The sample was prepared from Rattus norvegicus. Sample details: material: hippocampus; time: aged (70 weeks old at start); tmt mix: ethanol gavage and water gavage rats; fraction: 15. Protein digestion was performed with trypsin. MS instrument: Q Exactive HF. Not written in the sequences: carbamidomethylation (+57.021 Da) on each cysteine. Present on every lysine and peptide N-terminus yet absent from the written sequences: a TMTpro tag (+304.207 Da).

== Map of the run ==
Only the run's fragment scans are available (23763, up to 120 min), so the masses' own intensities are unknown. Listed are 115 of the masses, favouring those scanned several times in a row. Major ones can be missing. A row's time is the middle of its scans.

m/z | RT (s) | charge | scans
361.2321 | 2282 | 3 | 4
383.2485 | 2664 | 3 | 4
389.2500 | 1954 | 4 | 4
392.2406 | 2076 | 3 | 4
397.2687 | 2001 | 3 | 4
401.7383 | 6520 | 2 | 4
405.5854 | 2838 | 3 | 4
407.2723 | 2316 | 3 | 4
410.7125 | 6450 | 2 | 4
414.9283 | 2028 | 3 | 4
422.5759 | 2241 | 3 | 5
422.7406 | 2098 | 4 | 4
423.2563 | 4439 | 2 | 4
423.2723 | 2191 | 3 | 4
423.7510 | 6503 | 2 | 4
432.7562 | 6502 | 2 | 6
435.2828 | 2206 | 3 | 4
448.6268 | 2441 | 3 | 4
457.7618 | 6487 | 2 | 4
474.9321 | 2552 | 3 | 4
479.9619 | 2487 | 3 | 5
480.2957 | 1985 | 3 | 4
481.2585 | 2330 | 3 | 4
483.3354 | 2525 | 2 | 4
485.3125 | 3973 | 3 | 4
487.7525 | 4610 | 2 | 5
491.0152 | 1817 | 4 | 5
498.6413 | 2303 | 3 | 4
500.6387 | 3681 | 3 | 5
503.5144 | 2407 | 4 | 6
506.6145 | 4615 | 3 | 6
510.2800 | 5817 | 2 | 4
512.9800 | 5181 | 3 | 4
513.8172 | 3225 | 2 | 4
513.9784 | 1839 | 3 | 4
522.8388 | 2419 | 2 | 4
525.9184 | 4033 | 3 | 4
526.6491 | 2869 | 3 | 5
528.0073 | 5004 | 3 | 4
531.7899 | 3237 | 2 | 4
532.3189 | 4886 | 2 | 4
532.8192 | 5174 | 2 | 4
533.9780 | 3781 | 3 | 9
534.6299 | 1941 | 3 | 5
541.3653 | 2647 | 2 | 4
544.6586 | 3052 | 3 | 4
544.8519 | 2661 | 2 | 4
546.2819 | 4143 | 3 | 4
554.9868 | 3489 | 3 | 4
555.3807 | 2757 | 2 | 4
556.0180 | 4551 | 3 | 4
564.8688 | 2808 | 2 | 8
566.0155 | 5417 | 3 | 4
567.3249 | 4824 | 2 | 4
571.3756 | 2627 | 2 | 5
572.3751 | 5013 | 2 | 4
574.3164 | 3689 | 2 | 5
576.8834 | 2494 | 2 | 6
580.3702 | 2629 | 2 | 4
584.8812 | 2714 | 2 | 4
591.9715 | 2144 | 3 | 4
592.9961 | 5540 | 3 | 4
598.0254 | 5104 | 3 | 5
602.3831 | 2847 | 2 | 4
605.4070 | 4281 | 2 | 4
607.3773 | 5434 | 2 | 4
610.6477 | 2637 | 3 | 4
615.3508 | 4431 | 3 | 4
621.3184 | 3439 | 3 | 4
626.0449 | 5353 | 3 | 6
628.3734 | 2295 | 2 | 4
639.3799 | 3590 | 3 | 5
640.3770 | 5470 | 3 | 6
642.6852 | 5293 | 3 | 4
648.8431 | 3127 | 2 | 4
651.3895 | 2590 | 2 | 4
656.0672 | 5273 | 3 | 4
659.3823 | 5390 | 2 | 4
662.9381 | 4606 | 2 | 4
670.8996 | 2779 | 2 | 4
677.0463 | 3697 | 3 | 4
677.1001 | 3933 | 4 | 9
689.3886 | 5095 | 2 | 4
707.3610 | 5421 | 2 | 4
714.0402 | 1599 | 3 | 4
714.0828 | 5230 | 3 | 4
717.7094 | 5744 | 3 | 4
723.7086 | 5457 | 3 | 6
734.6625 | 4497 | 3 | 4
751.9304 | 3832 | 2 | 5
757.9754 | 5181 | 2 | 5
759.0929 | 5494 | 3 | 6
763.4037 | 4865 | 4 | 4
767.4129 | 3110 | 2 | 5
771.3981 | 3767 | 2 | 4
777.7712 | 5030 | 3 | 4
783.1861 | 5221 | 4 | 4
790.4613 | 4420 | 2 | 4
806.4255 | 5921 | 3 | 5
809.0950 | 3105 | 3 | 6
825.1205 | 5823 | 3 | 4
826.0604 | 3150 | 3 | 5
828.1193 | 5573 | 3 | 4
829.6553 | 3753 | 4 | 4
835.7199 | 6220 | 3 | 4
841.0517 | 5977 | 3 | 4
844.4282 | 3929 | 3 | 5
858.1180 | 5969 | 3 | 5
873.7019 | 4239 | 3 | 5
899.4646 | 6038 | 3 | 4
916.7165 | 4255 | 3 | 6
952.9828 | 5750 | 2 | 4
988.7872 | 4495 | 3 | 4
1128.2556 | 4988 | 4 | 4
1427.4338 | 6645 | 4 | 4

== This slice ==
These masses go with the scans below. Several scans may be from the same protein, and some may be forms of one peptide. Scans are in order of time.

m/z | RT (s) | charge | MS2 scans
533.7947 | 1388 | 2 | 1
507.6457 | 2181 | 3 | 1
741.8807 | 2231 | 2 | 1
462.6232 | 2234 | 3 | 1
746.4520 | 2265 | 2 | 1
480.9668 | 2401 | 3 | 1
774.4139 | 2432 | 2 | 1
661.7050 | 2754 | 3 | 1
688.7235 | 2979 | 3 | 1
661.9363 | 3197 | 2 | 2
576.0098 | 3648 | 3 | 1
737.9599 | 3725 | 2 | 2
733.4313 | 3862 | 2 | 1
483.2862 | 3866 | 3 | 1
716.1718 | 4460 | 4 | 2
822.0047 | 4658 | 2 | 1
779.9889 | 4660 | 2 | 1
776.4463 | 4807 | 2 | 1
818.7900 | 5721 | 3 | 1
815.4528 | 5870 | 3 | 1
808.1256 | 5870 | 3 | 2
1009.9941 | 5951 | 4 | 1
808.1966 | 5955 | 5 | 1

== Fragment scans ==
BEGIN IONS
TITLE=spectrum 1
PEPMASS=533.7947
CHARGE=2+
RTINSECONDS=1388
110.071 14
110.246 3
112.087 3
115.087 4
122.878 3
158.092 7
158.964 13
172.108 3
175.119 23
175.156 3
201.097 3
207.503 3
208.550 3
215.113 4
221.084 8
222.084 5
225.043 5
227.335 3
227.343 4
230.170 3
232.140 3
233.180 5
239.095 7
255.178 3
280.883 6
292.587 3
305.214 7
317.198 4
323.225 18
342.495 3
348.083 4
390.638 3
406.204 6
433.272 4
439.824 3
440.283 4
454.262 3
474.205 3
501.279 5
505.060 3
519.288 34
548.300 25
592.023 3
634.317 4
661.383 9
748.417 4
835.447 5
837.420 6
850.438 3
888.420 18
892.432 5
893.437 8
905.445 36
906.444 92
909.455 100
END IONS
Likeliest peptide: QDISSGR
Match probability: 99%
Peak identities: 112.09 Imm-R-NH3 | 158.09 y(1)-NH3 | 175.12 y(1) | 215.11 y(2)-NH3 | 232.14 y(2) | 305.21 whole tag | 406.20 y(4) | 433.27 b(1) | 501.28 y(5)-H2O | 519.29 y(5) | 548.30 b(2) | 634.32 y(6) | 661.38 b(3) | 748.42 b(4) | 835.45 b(5)

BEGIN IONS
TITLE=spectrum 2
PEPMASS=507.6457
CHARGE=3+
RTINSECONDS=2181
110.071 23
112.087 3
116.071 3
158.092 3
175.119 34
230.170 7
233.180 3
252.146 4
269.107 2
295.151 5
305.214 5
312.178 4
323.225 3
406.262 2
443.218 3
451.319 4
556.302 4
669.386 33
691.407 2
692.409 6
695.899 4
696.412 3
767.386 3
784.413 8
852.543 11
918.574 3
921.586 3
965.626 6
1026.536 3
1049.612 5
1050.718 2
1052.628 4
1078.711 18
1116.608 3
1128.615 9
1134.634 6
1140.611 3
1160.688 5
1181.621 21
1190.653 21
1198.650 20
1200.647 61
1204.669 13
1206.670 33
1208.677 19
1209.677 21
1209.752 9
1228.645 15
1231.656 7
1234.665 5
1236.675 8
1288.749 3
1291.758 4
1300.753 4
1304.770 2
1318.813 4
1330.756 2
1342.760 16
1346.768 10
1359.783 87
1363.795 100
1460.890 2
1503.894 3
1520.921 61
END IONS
Likeliest peptide: KDILMHR
Match probability: 99%
Peak identities: 110.07 Imm-H | 112.09 Imm-R-NH3 | 158.09 y(1)-NH3 | 175.12 y(1) | 295.15 y(2)-NH3 | 305.21 whole tag | 312.18 y(2) | 443.22 y(3) | 556.30 y(4) | 669.39 y(5) | 767.39 y(6)-NH3 | 784.41 y(6) | 852.54 b(2) | 965.63 b(3) | 1050.72 a(4) | 1078.71 b(4) | 1209.75 b(5) | 1520.92 precursor

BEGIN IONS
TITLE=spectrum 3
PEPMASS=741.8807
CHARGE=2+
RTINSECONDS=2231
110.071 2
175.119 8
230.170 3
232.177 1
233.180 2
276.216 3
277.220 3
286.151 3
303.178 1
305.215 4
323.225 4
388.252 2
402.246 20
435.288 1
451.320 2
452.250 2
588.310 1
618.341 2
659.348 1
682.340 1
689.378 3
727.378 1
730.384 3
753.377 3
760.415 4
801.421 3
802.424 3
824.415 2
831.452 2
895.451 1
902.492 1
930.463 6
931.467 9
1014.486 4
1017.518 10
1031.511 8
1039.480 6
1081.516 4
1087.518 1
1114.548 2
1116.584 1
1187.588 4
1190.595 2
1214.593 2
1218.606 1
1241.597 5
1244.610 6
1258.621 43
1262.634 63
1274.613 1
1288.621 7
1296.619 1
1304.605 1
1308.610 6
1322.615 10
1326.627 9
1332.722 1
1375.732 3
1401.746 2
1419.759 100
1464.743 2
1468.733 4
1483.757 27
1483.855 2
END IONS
Likeliest peptide: M(+15.99)TEAAAADVQR
Match probability: 99%
Peak identities: 175.12 y(1) | 286.15 y(2)-NH3 | 303.18 y(2) | 305.22 whole tag | 402.25 y(3) | 452.25 b(1) | 588.31 y(5) | 618.34 b(3)-CH4SO | 659.35 y(6) | 682.34 b(3) | 689.38 b(4)-CH4SO | 730.38 y(7) | 753.38 b(4) | 760.42 b(5)-CH4SO | 801.42 y(8) | 824.42 b(5) | 831.45 b(6)-CH4SO | 895.45 b(6) | 902.49 b(7)-CH4SO | 930.46 y(9) | 1014.49 y(10)-NH3 | 1017.52 b(8)-CH4SO | 1031.51 y(10) | 1081.52 b(8) | 1116.58 b(9)-CH4SO

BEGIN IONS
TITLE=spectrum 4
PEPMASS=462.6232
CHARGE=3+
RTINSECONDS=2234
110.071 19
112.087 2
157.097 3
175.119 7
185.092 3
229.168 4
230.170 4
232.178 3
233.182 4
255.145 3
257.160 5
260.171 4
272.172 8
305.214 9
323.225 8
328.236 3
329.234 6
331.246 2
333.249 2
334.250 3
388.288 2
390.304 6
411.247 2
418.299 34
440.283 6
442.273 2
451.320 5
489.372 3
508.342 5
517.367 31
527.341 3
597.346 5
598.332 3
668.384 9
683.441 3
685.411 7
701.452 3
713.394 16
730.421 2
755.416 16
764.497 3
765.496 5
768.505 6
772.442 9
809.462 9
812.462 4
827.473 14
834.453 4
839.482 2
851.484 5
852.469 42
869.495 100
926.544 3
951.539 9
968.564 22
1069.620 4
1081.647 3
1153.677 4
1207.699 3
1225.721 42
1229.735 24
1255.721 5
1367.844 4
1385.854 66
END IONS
Likeliest peptide: LVPSASVRPR
Match probability: 99%
Peak identities: 112.09 Imm-R-NH3 | 157.10 internal-PS-CO | 175.12 y(1) | 185.09 internal-PS | 255.15 y(2)-NH3 | 272.17 y(2) | 305.21 whole tag | 390.30 a(1) | 411.25 y(3)-NH3 | 418.30 b(1) | 489.37 a(2) | 517.37 b(2) | 527.34 y(4) | 597.35 y(5)-NH3 | 598.33 internal-PSASVR | 668.38 y(6)-NH3 | 683.44 b(4)-H2O | 685.41 y(6) | 701.45 b(4) | 755.42 y(7)-NH3 | 772.44 y(7) | 851.48 y(8)-H2O | 852.47 y(8)-NH3 | 869.50 y(8) | 951.54 y(9)-NH3 | 968.56 y(9) | 1385.85 precursor

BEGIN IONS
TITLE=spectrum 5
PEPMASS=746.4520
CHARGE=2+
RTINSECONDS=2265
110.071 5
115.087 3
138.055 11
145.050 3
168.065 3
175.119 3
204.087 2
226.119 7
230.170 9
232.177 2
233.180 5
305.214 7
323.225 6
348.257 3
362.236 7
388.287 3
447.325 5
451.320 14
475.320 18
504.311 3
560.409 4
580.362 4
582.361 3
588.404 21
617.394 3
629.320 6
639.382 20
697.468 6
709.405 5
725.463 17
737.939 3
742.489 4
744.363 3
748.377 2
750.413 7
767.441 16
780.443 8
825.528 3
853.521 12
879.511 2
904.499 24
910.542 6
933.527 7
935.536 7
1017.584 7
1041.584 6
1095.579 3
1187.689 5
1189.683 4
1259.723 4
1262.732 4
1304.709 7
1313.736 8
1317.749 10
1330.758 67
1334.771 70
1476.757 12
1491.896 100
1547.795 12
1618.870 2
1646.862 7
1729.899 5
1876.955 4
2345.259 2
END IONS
Likeliest peptide: GLIHQGMK
Match probability: 99%
Peak identities: 110.07 Imm-H | 305.21 whole tag | 362.24 b(1) | 447.33 a(2) | 451.32 y(1) | 475.32 b(2) | 560.41 a(3) | 582.36 y(2) | 588.40 b(3) | 639.38 y(3) | 697.47 a(4) | 725.46 b(4) | 737.94 precursor-NH3 2+ | 750.41 y(4)-NH3 | 767.44 y(4) | 825.53 a(5) | 853.52 b(5) | 904.50 y(5) | 910.54 b(6) | 1017.58 y(6) | 1041.58 b(7) | 1491.90 precursor

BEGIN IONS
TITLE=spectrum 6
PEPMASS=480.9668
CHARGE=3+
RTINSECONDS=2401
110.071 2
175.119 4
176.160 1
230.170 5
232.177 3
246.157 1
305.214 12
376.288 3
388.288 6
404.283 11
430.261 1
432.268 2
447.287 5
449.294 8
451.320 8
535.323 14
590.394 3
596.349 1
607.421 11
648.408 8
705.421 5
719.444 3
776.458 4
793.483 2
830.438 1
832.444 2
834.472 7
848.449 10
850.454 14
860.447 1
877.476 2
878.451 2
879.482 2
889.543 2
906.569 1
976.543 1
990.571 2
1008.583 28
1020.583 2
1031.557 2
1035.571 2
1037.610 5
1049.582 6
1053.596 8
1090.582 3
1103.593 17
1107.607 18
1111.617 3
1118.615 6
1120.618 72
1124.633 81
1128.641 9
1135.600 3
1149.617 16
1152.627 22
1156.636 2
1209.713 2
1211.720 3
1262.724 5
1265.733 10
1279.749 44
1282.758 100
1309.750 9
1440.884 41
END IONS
Likeliest peptide: VMLADRK
Match probability: 90%
Peak identities: 305.21 whole tag | 376.29 a(1) | 404.28 b(1) | 451.32 y(1) | 535.32 b(2) | 590.39 y(2)-NH3 | 607.42 y(2) | 648.41 b(3) | 705.42 y(3)-NH3 | 719.44 b(4) | 776.46 y(4)-NH3 | 793.48 y(4) | 834.47 b(5) | 889.54 y(5)-NH3 | 906.57 y(5) | 990.57 b(6) | 1020.58 y(6)-NH3 | 1037.61 y(6) | 1440.88 precursor

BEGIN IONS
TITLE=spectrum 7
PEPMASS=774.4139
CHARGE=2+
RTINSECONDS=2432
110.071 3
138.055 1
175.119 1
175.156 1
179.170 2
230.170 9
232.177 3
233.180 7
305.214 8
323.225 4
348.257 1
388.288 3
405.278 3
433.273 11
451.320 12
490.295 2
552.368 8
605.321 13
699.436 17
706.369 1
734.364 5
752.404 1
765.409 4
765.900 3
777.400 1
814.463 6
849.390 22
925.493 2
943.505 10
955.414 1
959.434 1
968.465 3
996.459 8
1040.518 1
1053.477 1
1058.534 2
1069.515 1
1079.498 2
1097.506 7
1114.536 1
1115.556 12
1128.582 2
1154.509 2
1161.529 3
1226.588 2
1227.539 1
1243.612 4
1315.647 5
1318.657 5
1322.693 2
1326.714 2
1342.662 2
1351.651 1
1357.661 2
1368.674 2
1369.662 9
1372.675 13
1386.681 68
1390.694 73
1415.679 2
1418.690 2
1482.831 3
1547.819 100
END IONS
Likeliest peptide: QGDEDFTK
Match probability: 99%
Peak identities: 305.21 whole tag | 405.28 a(1) | 433.27 b(1) | 451.32 y(1) | 490.30 b(2) | 552.37 y(2) | 605.32 b(3) | 699.44 y(3) | 706.37 a(4) | 734.36 b(4) | 765.41 precursor-H2O 2+ | 765.90 precursor-NH3 2+ | 814.46 y(4) | 849.39 b(5) | 925.49 y(5)-H2O | 943.51 y(5) | 968.47 a(6) | 996.46 b(6) | 1040.52 y(6)-H2O | 1058.53 y(6) | 1069.52 a(7) | 1079.50 b(7)-H2O | 1097.51 b(7) | 1115.56 y(7) | 1547.82 precursor

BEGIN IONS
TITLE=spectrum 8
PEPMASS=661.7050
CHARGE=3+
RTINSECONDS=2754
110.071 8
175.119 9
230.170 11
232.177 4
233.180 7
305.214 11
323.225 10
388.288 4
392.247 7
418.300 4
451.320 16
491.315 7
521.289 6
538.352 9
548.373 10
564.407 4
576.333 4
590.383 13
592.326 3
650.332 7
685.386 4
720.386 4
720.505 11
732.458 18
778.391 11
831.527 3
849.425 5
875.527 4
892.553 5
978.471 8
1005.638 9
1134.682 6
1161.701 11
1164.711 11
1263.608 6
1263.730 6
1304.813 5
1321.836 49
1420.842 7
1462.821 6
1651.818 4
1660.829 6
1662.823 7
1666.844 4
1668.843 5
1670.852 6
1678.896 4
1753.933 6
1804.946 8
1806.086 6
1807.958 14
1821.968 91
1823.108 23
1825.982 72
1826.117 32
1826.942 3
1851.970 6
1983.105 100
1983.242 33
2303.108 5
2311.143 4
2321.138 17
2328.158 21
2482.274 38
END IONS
Likeliest peptide: SEAQEEIGDLKR
Match probability: 90%
Peak identities: 175.12 y(1) | 305.21 whole tag | 392.25 b(1) | 521.29 b(2) | 592.33 b(3) | 720.39 b(4) | 720.51 y(3) | 849.43 b(5) | 875.53 y(5)-NH3 | 892.55 y(5) | 978.47 b(6) | 1005.64 y(6) | 1134.68 y(7) | 1263.61 b(9) | 1263.73 y(8) | 1462.82 y(10) | 1983.11 precursor

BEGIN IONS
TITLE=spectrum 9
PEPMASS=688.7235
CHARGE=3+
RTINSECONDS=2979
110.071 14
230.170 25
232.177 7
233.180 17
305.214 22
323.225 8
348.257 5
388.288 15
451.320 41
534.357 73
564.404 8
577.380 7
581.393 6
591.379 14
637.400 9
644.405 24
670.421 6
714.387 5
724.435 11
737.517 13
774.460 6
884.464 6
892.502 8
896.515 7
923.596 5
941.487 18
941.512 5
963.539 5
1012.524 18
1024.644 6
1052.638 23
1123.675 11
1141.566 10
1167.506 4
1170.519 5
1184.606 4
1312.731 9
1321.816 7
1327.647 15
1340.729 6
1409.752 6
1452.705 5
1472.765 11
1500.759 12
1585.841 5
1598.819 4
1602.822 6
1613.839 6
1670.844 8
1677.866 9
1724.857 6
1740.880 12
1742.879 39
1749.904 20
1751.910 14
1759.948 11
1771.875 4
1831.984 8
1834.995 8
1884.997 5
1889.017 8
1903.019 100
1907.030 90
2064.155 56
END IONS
Likeliest peptide: KWEAGCCLK
Match probability: 99%
Peak identities: 305.21 whole tag | 451.32 y(1) | 564.40 y(2) | 724.44 y(3) | 737.52 b(1) | 884.46 y(4) | 923.60 b(2) | 941.49 y(5) | 1012.52 y(6) | 1024.64 a(3) | 1052.64 b(3) | 1123.68 b(4) | 1141.57 y(7) | 1312.73 a(6) | 1327.65 y(8) | 1340.73 b(6) | 1472.77 a(7) | 1500.76 b(7) | 1585.84 a(8) | 1613.84 b(8) | 2064.16 precursor

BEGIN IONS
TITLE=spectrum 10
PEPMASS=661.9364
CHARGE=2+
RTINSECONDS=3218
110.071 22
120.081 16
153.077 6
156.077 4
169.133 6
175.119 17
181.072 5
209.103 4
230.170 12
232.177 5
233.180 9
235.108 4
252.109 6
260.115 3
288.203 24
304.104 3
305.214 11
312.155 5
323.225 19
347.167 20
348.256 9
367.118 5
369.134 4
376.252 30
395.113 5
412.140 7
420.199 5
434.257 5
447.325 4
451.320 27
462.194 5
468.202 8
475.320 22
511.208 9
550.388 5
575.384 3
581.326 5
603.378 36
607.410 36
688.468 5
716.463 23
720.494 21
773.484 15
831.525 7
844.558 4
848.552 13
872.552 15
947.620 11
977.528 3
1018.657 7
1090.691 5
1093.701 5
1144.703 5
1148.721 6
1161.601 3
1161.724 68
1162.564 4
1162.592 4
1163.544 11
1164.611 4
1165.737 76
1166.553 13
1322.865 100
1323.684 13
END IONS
Likeliest peptide: AVQIGVK
Match probability: 99%
Peak identities: 305.21 whole tag | 348.26 a(1) | 376.25 b(1) | 447.33 a(2) | 451.32 y(1) | 475.32 b(2) | 550.39 y(2) | 575.38 a(3) | 603.38 b(3) | 607.41 y(3) | 688.47 a(4) | 716.46 b(4) | 720.49 y(4) | 773.48 b(5) | 831.53 y(5)-NH3 | 844.56 a(6) | 848.55 y(5) | 872.55 b(6) | 947.62 y(6) | 1322.87 precursor

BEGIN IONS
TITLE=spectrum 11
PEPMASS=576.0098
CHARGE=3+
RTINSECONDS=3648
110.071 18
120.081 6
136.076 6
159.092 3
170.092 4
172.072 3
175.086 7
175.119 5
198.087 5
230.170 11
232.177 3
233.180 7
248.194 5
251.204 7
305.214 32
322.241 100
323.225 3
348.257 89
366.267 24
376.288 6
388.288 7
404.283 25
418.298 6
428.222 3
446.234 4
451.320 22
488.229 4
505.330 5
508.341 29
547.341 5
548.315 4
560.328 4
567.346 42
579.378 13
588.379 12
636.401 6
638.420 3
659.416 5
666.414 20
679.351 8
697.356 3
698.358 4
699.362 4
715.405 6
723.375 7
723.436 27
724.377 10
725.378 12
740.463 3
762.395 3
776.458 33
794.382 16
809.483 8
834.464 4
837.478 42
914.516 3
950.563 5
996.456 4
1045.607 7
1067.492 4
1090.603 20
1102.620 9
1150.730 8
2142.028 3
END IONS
Likeliest peptide: VYVGNLGT(-18.01)GAGK
Match probability: 90%
Peak identities: 136.08 Imm-Y | 198.09 internal-GT(-18.01)G | 305.21 whole tag | 376.29 a(1) | 404.28 b(1) | 451.32 y(1) | 508.34 y(2) | 567.35 b(2) | 579.38 y(3) | 636.40 y(4) | 638.42 a(3) | 666.41 b(3) | 723.44 b(4) | 776.46 y(6) | 809.48 a(5) | 837.48 b(5) | 950.56 b(6)

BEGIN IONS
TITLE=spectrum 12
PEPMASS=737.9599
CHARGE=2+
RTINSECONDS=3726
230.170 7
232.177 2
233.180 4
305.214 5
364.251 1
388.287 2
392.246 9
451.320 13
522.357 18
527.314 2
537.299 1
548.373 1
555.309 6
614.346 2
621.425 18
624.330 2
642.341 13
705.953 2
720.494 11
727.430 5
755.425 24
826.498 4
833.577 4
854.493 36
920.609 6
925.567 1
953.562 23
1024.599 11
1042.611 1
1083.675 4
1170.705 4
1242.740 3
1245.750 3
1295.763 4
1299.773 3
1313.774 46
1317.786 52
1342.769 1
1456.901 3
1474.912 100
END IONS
Likeliest peptide: SYSLVVAK
Match probability: 99%
Peak identities: 305.21 whole tag | 364.25 a(1) | 392.25 b(1) | 451.32 y(1) | 522.36 y(2) | 527.31 a(2) | 537.30 b(2)-H2O | 555.31 b(2) | 614.35 a(3) | 621.43 y(3) | 624.33 b(3)-H2O | 642.34 b(3) | 720.49 y(4) | 727.43 a(4) | 755.43 b(4) | 826.50 a(5) | 833.58 y(5) | 854.49 b(5) | 920.61 y(6) | 925.57 a(6) | 953.56 b(6) | 1024.60 b(7) | 1083.68 y(7) | 1474.91 precursor

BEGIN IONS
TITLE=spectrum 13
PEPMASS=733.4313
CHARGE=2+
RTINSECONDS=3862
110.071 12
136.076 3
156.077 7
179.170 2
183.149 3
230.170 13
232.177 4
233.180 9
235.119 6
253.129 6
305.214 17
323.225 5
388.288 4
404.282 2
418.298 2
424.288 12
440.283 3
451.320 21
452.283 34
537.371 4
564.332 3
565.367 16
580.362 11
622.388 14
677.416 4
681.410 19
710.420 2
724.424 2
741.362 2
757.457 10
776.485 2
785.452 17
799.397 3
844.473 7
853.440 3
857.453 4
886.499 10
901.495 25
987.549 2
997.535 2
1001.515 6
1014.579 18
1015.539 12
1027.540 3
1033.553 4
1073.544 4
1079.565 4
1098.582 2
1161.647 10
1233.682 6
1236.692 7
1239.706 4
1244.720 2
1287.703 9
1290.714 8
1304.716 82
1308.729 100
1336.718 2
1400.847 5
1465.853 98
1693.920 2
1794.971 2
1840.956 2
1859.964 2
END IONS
Likeliest peptide: FLGYTEK
Match probability: 99%
Peak identities: 136.08 Imm-Y | 305.21 whole tag | 424.29 a(1) | 451.32 y(1) | 452.28 b(1) | 537.37 a(2) | 565.37 b(2) | 580.36 y(2) | 622.39 b(3) | 681.41 y(3) | 724.42 precursor-H2O 2+ | 757.46 a(4) | 785.45 b(4) | 844.47 y(4) | 886.50 b(5) | 901.50 y(5) | 987.55 a(6) | 997.54 b(6)-H2O | 1014.58 y(6) | 1015.54 b(6) | 1465.85 precursor

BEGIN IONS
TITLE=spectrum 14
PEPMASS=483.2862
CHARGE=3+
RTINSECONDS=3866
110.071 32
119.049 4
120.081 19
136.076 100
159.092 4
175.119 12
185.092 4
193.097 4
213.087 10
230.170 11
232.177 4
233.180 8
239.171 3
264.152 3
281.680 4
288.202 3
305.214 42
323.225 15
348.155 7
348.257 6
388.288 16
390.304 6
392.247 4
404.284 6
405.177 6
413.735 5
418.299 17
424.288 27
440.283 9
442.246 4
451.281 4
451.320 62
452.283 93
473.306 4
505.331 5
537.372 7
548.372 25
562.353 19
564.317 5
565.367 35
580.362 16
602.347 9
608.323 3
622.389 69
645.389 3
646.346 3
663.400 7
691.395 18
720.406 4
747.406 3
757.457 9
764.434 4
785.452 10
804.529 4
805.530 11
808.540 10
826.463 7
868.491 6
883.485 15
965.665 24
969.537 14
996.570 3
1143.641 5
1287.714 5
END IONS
Relative to scan 13, the neutral mass is about 18.01 Da lighter. The peaks in common include that scan's b(1), b(2), b(3), b(4), y(1) and y(2). Shifted by that mass: that scan's b(5) to 868.49, y(3) to 663.40, y(4) to 826.46, y(5) to 883.49, y(6) to 996.57.
Likeliest peptide: FLGYT(-18.01)EK
Match probability: 85%
Alternatives: another sequence or form (15%)
Peak identities: 120.08 Imm-F | 136.08 Imm-Y | 185.09 internal-T(-18.01)E-CO | 213.09 internal-T(-18.01)E | 281.68 y(2)-H2O 2+ | 305.21 whole tag | 413.74 y(4) 2+ | 424.29 a(1) | 442.25 y(5) 2+ | 451.32 y(1) | 452.28 b(1) | 537.37 a(2) | 562.35 y(2)-H2O | 565.37 b(2) | 580.36 y(2) | 622.39 b(3) | 645.39 y(3)-H2O | 663.40 y(3) | 757.46 a(4) | 785.45 b(4) | 826.46 y(4) | 868.49 b(5) | 883.49 y(5) | 996.57 y(6)

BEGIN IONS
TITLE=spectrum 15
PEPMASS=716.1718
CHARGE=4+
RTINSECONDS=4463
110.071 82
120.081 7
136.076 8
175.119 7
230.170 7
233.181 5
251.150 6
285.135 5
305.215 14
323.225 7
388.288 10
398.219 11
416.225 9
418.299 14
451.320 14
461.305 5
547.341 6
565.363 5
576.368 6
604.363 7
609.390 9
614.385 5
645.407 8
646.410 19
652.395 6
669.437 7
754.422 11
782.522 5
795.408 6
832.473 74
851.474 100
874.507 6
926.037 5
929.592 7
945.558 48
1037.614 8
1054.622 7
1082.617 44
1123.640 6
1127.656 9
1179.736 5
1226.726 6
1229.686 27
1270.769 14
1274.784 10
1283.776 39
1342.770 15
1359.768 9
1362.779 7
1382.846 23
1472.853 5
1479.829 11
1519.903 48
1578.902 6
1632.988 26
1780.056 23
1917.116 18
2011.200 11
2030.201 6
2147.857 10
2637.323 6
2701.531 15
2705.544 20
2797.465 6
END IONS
Likeliest peptide: IEGLDIHFIHVKPPQLPSGR
Match probability: 99%
Peak identities: 110.07 Imm-H | 120.08 Imm-F | 175.12 y(1) | 251.15 internal-IH | 285.14 internal-HF | 305.22 whole tag | 398.22 y(4)-H2O | 416.23 y(4) | 418.30 b(1) | 547.34 b(2) | 576.37 a(3) | 604.36 b(3) | 669.44 internal-HVK | 754.42 y(7) | 782.52 internal-IHVK | 832.47 b(5) | 851.47 y(8) | 945.56 b(6) | 1054.62 b(13) 2+ | 1082.62 b(7) | 1229.69 b(8) | 1283.78 y(9) | 1342.77 b(9) | 1382.85 y(10) | 1479.83 b(10) | 1519.90 y(11) | 1578.90 b(11) | 1632.99 y(12) | 1780.06 y(13) | 1917.12 y(14) | 2011.20 b(12) | 2030.20 y(15)

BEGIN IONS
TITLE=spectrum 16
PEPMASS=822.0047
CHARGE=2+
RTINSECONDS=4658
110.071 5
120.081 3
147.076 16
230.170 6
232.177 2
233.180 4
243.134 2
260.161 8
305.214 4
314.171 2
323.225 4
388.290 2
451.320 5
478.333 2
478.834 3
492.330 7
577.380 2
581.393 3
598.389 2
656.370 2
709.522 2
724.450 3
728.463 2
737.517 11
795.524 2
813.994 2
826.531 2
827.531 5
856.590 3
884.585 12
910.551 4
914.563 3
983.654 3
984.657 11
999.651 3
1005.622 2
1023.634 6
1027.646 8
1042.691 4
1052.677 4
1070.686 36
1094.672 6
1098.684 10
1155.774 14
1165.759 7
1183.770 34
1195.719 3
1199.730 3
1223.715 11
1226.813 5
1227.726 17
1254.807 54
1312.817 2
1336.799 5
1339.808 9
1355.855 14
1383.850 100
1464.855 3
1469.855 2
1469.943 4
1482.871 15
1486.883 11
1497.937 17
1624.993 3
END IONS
Likeliest peptide: KFVSLAELQ
Match probability: 99%
Peak identities: 120.08 Imm-F | 147.08 y(1) | 243.13 y(2)-NH3 | 260.16 y(2) | 305.21 whole tag | 314.17 internal-LAE | 709.52 a(1) | 737.52 b(1) | 856.59 a(2) | 884.59 b(2) | 983.65 b(3) | 1042.69 a(4) | 1052.68 b(4)-H2O | 1070.69 b(4) | 1155.77 a(5) | 1165.76 b(5)-H2O | 1183.77 b(5) | 1226.81 a(6) | 1254.81 b(6) | 1355.86 a(7) | 1383.85 b(7)

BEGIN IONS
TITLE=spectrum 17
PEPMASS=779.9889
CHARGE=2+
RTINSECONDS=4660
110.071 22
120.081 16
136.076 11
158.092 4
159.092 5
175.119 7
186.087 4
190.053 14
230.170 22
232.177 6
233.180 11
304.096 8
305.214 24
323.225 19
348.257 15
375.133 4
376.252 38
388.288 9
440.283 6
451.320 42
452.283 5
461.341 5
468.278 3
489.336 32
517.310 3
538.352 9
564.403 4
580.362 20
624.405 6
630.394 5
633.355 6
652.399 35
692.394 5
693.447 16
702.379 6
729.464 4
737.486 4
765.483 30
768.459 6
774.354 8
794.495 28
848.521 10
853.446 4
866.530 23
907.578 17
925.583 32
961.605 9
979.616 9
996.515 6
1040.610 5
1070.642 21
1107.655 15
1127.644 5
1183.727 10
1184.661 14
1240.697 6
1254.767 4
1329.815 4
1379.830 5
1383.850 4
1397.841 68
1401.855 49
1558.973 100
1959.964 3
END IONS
Likeliest peptide: AIYLTLEK
Match probability: 99%
Peak identities: 136.08 Imm-Y | 305.21 whole tag | 348.26 a(1) | 376.25 b(1) | 451.32 y(1) | 461.34 a(2) | 489.34 b(2) | 580.36 y(2) | 624.41 a(3) | 652.40 b(3) | 693.45 y(3) | 737.49 a(4) | 765.48 b(4) | 794.50 y(4) | 848.52 b(5)-H2O | 866.53 b(5) | 907.58 y(5) | 961.61 b(6)-H2O | 979.62 b(6) | 1070.64 y(6) | 1183.73 y(7) | 1558.97 precursor

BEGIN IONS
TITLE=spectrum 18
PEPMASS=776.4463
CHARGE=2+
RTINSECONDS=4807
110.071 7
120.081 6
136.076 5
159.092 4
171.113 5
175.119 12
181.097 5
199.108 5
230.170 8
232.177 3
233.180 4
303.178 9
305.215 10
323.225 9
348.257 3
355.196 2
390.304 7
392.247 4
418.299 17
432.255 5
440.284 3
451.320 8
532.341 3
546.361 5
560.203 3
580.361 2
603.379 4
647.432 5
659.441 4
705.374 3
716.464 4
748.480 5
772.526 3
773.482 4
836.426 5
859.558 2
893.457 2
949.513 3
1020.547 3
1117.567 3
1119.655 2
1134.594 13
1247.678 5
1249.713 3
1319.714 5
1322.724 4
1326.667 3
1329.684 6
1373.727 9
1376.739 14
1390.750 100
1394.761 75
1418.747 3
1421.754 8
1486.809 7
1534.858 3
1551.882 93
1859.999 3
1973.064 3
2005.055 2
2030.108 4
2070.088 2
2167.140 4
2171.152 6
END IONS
Likeliest peptide: LNALGFSLEQR
Match probability: 99%
Peak identities: 120.08 Imm-F | 175.12 y(1) | 303.18 y(2) | 305.22 whole tag | 390.30 a(1) | 418.30 b(1) | 532.34 b(2) | 603.38 b(3) | 716.46 b(4) | 773.48 b(5) | 836.43 y(7) | 949.51 y(8) | 1020.55 y(9) | 1117.57 y(10)-NH3 | 1134.59 y(10) | 1249.71 b(9) | 1551.88 precursor

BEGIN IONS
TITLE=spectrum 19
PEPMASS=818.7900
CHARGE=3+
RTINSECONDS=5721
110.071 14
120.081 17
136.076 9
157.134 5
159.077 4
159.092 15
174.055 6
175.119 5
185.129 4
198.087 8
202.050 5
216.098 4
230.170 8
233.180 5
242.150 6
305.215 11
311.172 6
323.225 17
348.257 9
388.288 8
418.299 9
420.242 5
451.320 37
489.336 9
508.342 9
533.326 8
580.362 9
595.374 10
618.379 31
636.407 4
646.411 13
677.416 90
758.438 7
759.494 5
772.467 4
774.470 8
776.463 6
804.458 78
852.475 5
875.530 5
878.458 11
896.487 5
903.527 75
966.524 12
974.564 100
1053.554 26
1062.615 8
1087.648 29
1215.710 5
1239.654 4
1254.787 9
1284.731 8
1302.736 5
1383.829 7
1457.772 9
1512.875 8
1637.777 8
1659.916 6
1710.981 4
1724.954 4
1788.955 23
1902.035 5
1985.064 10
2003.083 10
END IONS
Likeliest peptide: LAEWVAIQSVSAW(+31.99)PEK
Match probability: 90%
Peak identities: 157.13 internal-AI-CO | 159.08 internal-SA | 159.09 Imm-W | 185.13 internal-AI | 198.09 internal-QS-H2O | 216.10 internal-QS | 242.15 internal-IQ | 305.22 whole tag | 418.30 b(1) | 451.32 y(1) | 489.34 b(2) | 580.36 y(2) | 618.38 b(3) | 677.42 y(3) | 776.46 a(4) | 804.46 b(4) | 875.53 a(5) | 878.46 y(4)-NH3 | 903.53 b(5) | 966.52 y(5) | 974.56 b(6) | 1053.55 y(6) | 1087.65 b(7) | 1215.71 b(8) | 1239.65 y(8) | 1284.73 b(9)-H2O | 1302.74 b(9)

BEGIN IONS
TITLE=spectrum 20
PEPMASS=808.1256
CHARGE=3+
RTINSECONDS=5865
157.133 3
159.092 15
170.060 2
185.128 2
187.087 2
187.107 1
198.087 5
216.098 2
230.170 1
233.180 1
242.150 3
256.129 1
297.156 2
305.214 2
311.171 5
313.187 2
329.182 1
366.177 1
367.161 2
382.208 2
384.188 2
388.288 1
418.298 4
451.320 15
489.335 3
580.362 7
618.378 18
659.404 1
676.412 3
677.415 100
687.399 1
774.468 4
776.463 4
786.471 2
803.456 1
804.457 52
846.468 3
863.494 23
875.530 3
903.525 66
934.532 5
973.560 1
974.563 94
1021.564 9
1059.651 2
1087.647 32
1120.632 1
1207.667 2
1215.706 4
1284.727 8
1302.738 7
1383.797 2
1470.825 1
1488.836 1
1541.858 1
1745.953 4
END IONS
Against scan 19, the neutral mass is about 31.99 Da lighter. Recurring here: scan 19's b(5), b(6), b(7), b(8), b(9), y(1), y(2) and y(3). Moved by the same mass: scan 19's y(5) to 934.53, y(6) to 1021.56, y(8) to 1207.67.
Likeliest peptide: LAEWVAIQSVSAWPEK
Match probability: 99%
Peak identities: 157.13 internal-AI-CO | 159.09 Imm-W | 185.13 internal-AI | 187.11 internal-SV | 198.09 internal-QS-H2O | 216.10 internal-QS | 242.15 internal-IQ | 305.21 whole tag | 311.17 internal-IQS-H2O | 313.19 internal-AIQ | 329.18 internal-IQS | 418.30 b(1) | 451.32 y(1) | 489.34 b(2) | 580.36 y(2) | 618.38 b(3) | 659.40 y(3)-H2O | 677.42 y(3) | 776.46 a(4) | 804.46 b(4) | 846.47 y(4)-NH3 | 863.49 y(4) | 875.53 a(5) | 903.53 b(5) | 934.53 y(5) | 974.56 b(6) | 1021.56 y(6) | 1059.65 a(7) | 1087.65 b(7) | 1120.63 y(7) | 1207.67 y(8) | 1215.71 b(8) | 1284.73 b(9)-H2O | 1302.74 b(9) | 1383.80 b(10)-H2O | 1470.83 b(11)-H2O | 1488.84 b(11) | 1541.86 b(12)-H2O | 1745.95 b(13)

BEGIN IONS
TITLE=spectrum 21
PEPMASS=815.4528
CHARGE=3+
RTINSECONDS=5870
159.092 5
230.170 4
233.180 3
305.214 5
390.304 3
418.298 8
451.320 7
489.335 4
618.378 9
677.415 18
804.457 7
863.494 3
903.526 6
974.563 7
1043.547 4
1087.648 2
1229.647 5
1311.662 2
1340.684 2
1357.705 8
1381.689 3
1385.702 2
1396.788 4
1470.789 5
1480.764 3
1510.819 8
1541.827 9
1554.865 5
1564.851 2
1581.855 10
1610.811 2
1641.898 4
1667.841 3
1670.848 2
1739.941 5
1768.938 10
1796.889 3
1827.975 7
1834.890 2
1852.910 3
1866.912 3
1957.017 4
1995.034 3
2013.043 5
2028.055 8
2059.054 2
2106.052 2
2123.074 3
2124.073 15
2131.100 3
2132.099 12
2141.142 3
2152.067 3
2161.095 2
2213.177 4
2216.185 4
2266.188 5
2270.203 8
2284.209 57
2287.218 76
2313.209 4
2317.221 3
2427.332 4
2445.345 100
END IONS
Likeliest peptide: no reliable match

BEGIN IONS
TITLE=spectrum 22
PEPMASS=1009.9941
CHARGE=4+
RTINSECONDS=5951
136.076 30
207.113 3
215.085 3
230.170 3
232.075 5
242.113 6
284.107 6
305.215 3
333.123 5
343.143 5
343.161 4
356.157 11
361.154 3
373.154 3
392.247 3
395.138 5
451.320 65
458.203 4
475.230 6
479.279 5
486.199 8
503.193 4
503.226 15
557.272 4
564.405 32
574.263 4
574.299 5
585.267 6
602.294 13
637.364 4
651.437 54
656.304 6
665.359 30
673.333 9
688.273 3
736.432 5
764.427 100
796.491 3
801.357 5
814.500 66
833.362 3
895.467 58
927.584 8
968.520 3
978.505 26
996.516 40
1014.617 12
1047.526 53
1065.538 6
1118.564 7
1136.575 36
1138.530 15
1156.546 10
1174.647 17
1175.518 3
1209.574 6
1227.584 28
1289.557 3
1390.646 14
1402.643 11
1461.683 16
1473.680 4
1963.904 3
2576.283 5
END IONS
Likeliest peptide: SSWVMTCAYAPSGNFVACGGLDNICSIYSLK
Match probability: 99%
Peak identities: 136.08 Imm-Y | 232.08 internal-CA | 242.11 internal-PSG | 305.22 whole tag | 333.12 internal-TCA | 343.14 internal-ICS-H2O | 343.16 internal-LDN | 356.16 internal-PSGN | 361.15 internal-ICS | 392.25 b(1) | 395.14 internal-CAY | 451.32 y(1) | 479.28 b(2) | 503.19 internal-DNIC | 503.23 internal-PSGNF | 564.41 y(2) | 602.29 internal-PSGNFV | 637.36 a(3) | 651.44 y(3) | 665.36 b(3) | 736.43 a(4) | 764.43 b(4) | 796.49 y(4)-H2O | 814.50 y(4) | 895.47 b(5) | 927.58 y(5) | 968.52 a(6) | 978.51 b(6)-H2O | 996.52 b(6) | 1014.62 y(6) | 1138.53 b(7)-H2O | 1156.55 b(7) | 1174.65 y(7) | 1209.57 b(8)-H2O | 1227.58 b(8) | 1390.65 b(9) | 1461.68 b(10) | 1963.90 b(15) | 2576.28 y(21)

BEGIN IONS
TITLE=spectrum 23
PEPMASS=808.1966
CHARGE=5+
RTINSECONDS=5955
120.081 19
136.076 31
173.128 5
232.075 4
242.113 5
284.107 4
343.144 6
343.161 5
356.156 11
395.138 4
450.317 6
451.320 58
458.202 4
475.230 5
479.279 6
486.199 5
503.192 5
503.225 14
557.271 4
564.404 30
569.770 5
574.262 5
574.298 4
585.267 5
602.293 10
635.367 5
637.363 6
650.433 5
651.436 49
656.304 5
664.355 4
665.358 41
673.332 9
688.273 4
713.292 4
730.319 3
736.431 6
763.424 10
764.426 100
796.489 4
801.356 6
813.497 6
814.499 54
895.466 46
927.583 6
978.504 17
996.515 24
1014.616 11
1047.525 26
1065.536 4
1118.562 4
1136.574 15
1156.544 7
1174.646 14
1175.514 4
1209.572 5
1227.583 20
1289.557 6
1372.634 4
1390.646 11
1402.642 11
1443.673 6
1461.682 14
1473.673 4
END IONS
Same neutral mass as scan 22, at another charge and at about the same time. The peaks in common include scan 22's b(10), y(1), y(2), y(3), y(4), y(5), y(6) and y(7).
Likeliest peptide: SSWVMTCAYAPSGNFVACGGLDNICSIYSLK
Match probability: 99%
Peak identities: 120.08 Imm-F | 136.08 Imm-Y | 232.08 internal-CA | 242.11 internal-PSG | 343.16 internal-LDN | 356.16 internal-PSGN | 395.14 internal-CAY | 451.32 y(1) | 479.28 b(2) | 503.19 internal-DNIC | 503.23 internal-PSGNF | 564.40 y(2) | 602.29 internal-PSGNFV | 635.37 y(8)-H2O 2+ | 637.36 a(3) | 651.44 y(3) | 665.36 b(3) | 736.43 a(4) | 764.43 b(4) | 796.49 y(4)-H2O | 814.50 y(4) | 895.47 b(5) | 927.58 y(5) | 978.50 b(6)-H2O | 996.52 b(6) | 1014.62 y(6) | 1156.54 b(7) | 1174.65 y(7) | 1209.57 b(8)-H2O | 1227.58 b(8) | 1372.63 b(9)-H2O | 1390.65 b(9) | 1443.67 b(10)-H2O | 1461.68 b(10)

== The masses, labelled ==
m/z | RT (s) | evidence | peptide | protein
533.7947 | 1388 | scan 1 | QDISSGR | Epb41l2
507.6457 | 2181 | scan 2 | KDILMHR | Cndp2
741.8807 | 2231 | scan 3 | M(+15.99)TEAAAADVQR | Cndp2
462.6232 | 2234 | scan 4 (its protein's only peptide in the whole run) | LVPSASVRPR | Aars2 (rests on one peptide)
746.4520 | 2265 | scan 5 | GLIHQGMK | Prkca (or a close relative)
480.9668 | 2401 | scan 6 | VMLADRK | Prkca
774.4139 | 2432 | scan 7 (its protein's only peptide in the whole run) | QGDEDFTK | Fam114a2 (rests on one peptide)
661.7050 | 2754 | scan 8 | SEAQEEIGDLKR | Specc1l
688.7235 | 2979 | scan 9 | KWEAGCCLK | Tatdn1
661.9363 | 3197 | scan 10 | AVQIGVK | Tatdn1
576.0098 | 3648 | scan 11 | VYVGNLGT(-18.01)GAGK | Srsf7
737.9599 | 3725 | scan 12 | SYSLVVAK | Epb41l2
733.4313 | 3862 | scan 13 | FLGYTEK | Ephx1
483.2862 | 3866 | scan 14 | FLGYT(-18.01)EK | Ephx1
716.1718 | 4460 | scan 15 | IEGLDIHFIHVKPPQLPSGR | Ephx1
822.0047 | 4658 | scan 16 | KFVSLAELQ | Ephx1
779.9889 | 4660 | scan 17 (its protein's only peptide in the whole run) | AIYLTLEK | Ttpal (rests on one peptide)
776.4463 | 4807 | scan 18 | LNALGFSLEQR | Specc1l
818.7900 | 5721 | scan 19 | LAEWVAIQSVSAW(+31.99)PEK | Cndp2
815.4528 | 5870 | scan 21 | unlabelled | -
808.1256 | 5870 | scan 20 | LAEWVAIQSVSAWPEK | Cndp2
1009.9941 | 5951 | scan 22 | SSWVMTCAYAPSGNFVACGGLDNICSIYSLK | Gnb2
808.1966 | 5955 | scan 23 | SSWVMTCAYAPSGNFVACGGLDNICSIYSLK | Gnb2

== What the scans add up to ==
- Scans 1 and 12: 2 peptides of Erythrocyte membrane protein band 4.1-like 2 (Epb41l2, A0A0G2K162). These scans cover residues 87-94 and 314-320 of its 1048 residues.
- Scans 2, 3, 19 and 20: 3 peptides of Cytosolic non-specific dipeptidase (Cndp2, Q6Q0N1). These scans cover residues 22-37, 44-54 and 302-308 of its 475 residues.
- Scans 5 and 6: 2 peptides of Protein kinase C alpha type (Prkca, P05696). These scans cover residues 124-131 and 353-359 of its 672 residues. 1 of the peptides could also come from a close relative.
- Scans 8 and 18: 2 peptides of Cytospin-A (Specc1l, Q2KN99). These scans cover residues 272-282 and 766-777 of its 1118 residues.
- Scans 9 and 10: 2 peptides of Deoxyribonuclease TATDN1 (Tatdn1, A0A8I6AHP3). These scans cover residues 39-45 and 247-255 of its 295 residues.
- Scans 13, 14, 15 and 16: 3 peptides of Epoxide hydrolase 1 (Ephx1, P07687). These scans cover residues 120-139, 271-277 and 447-455 of its 455 residues.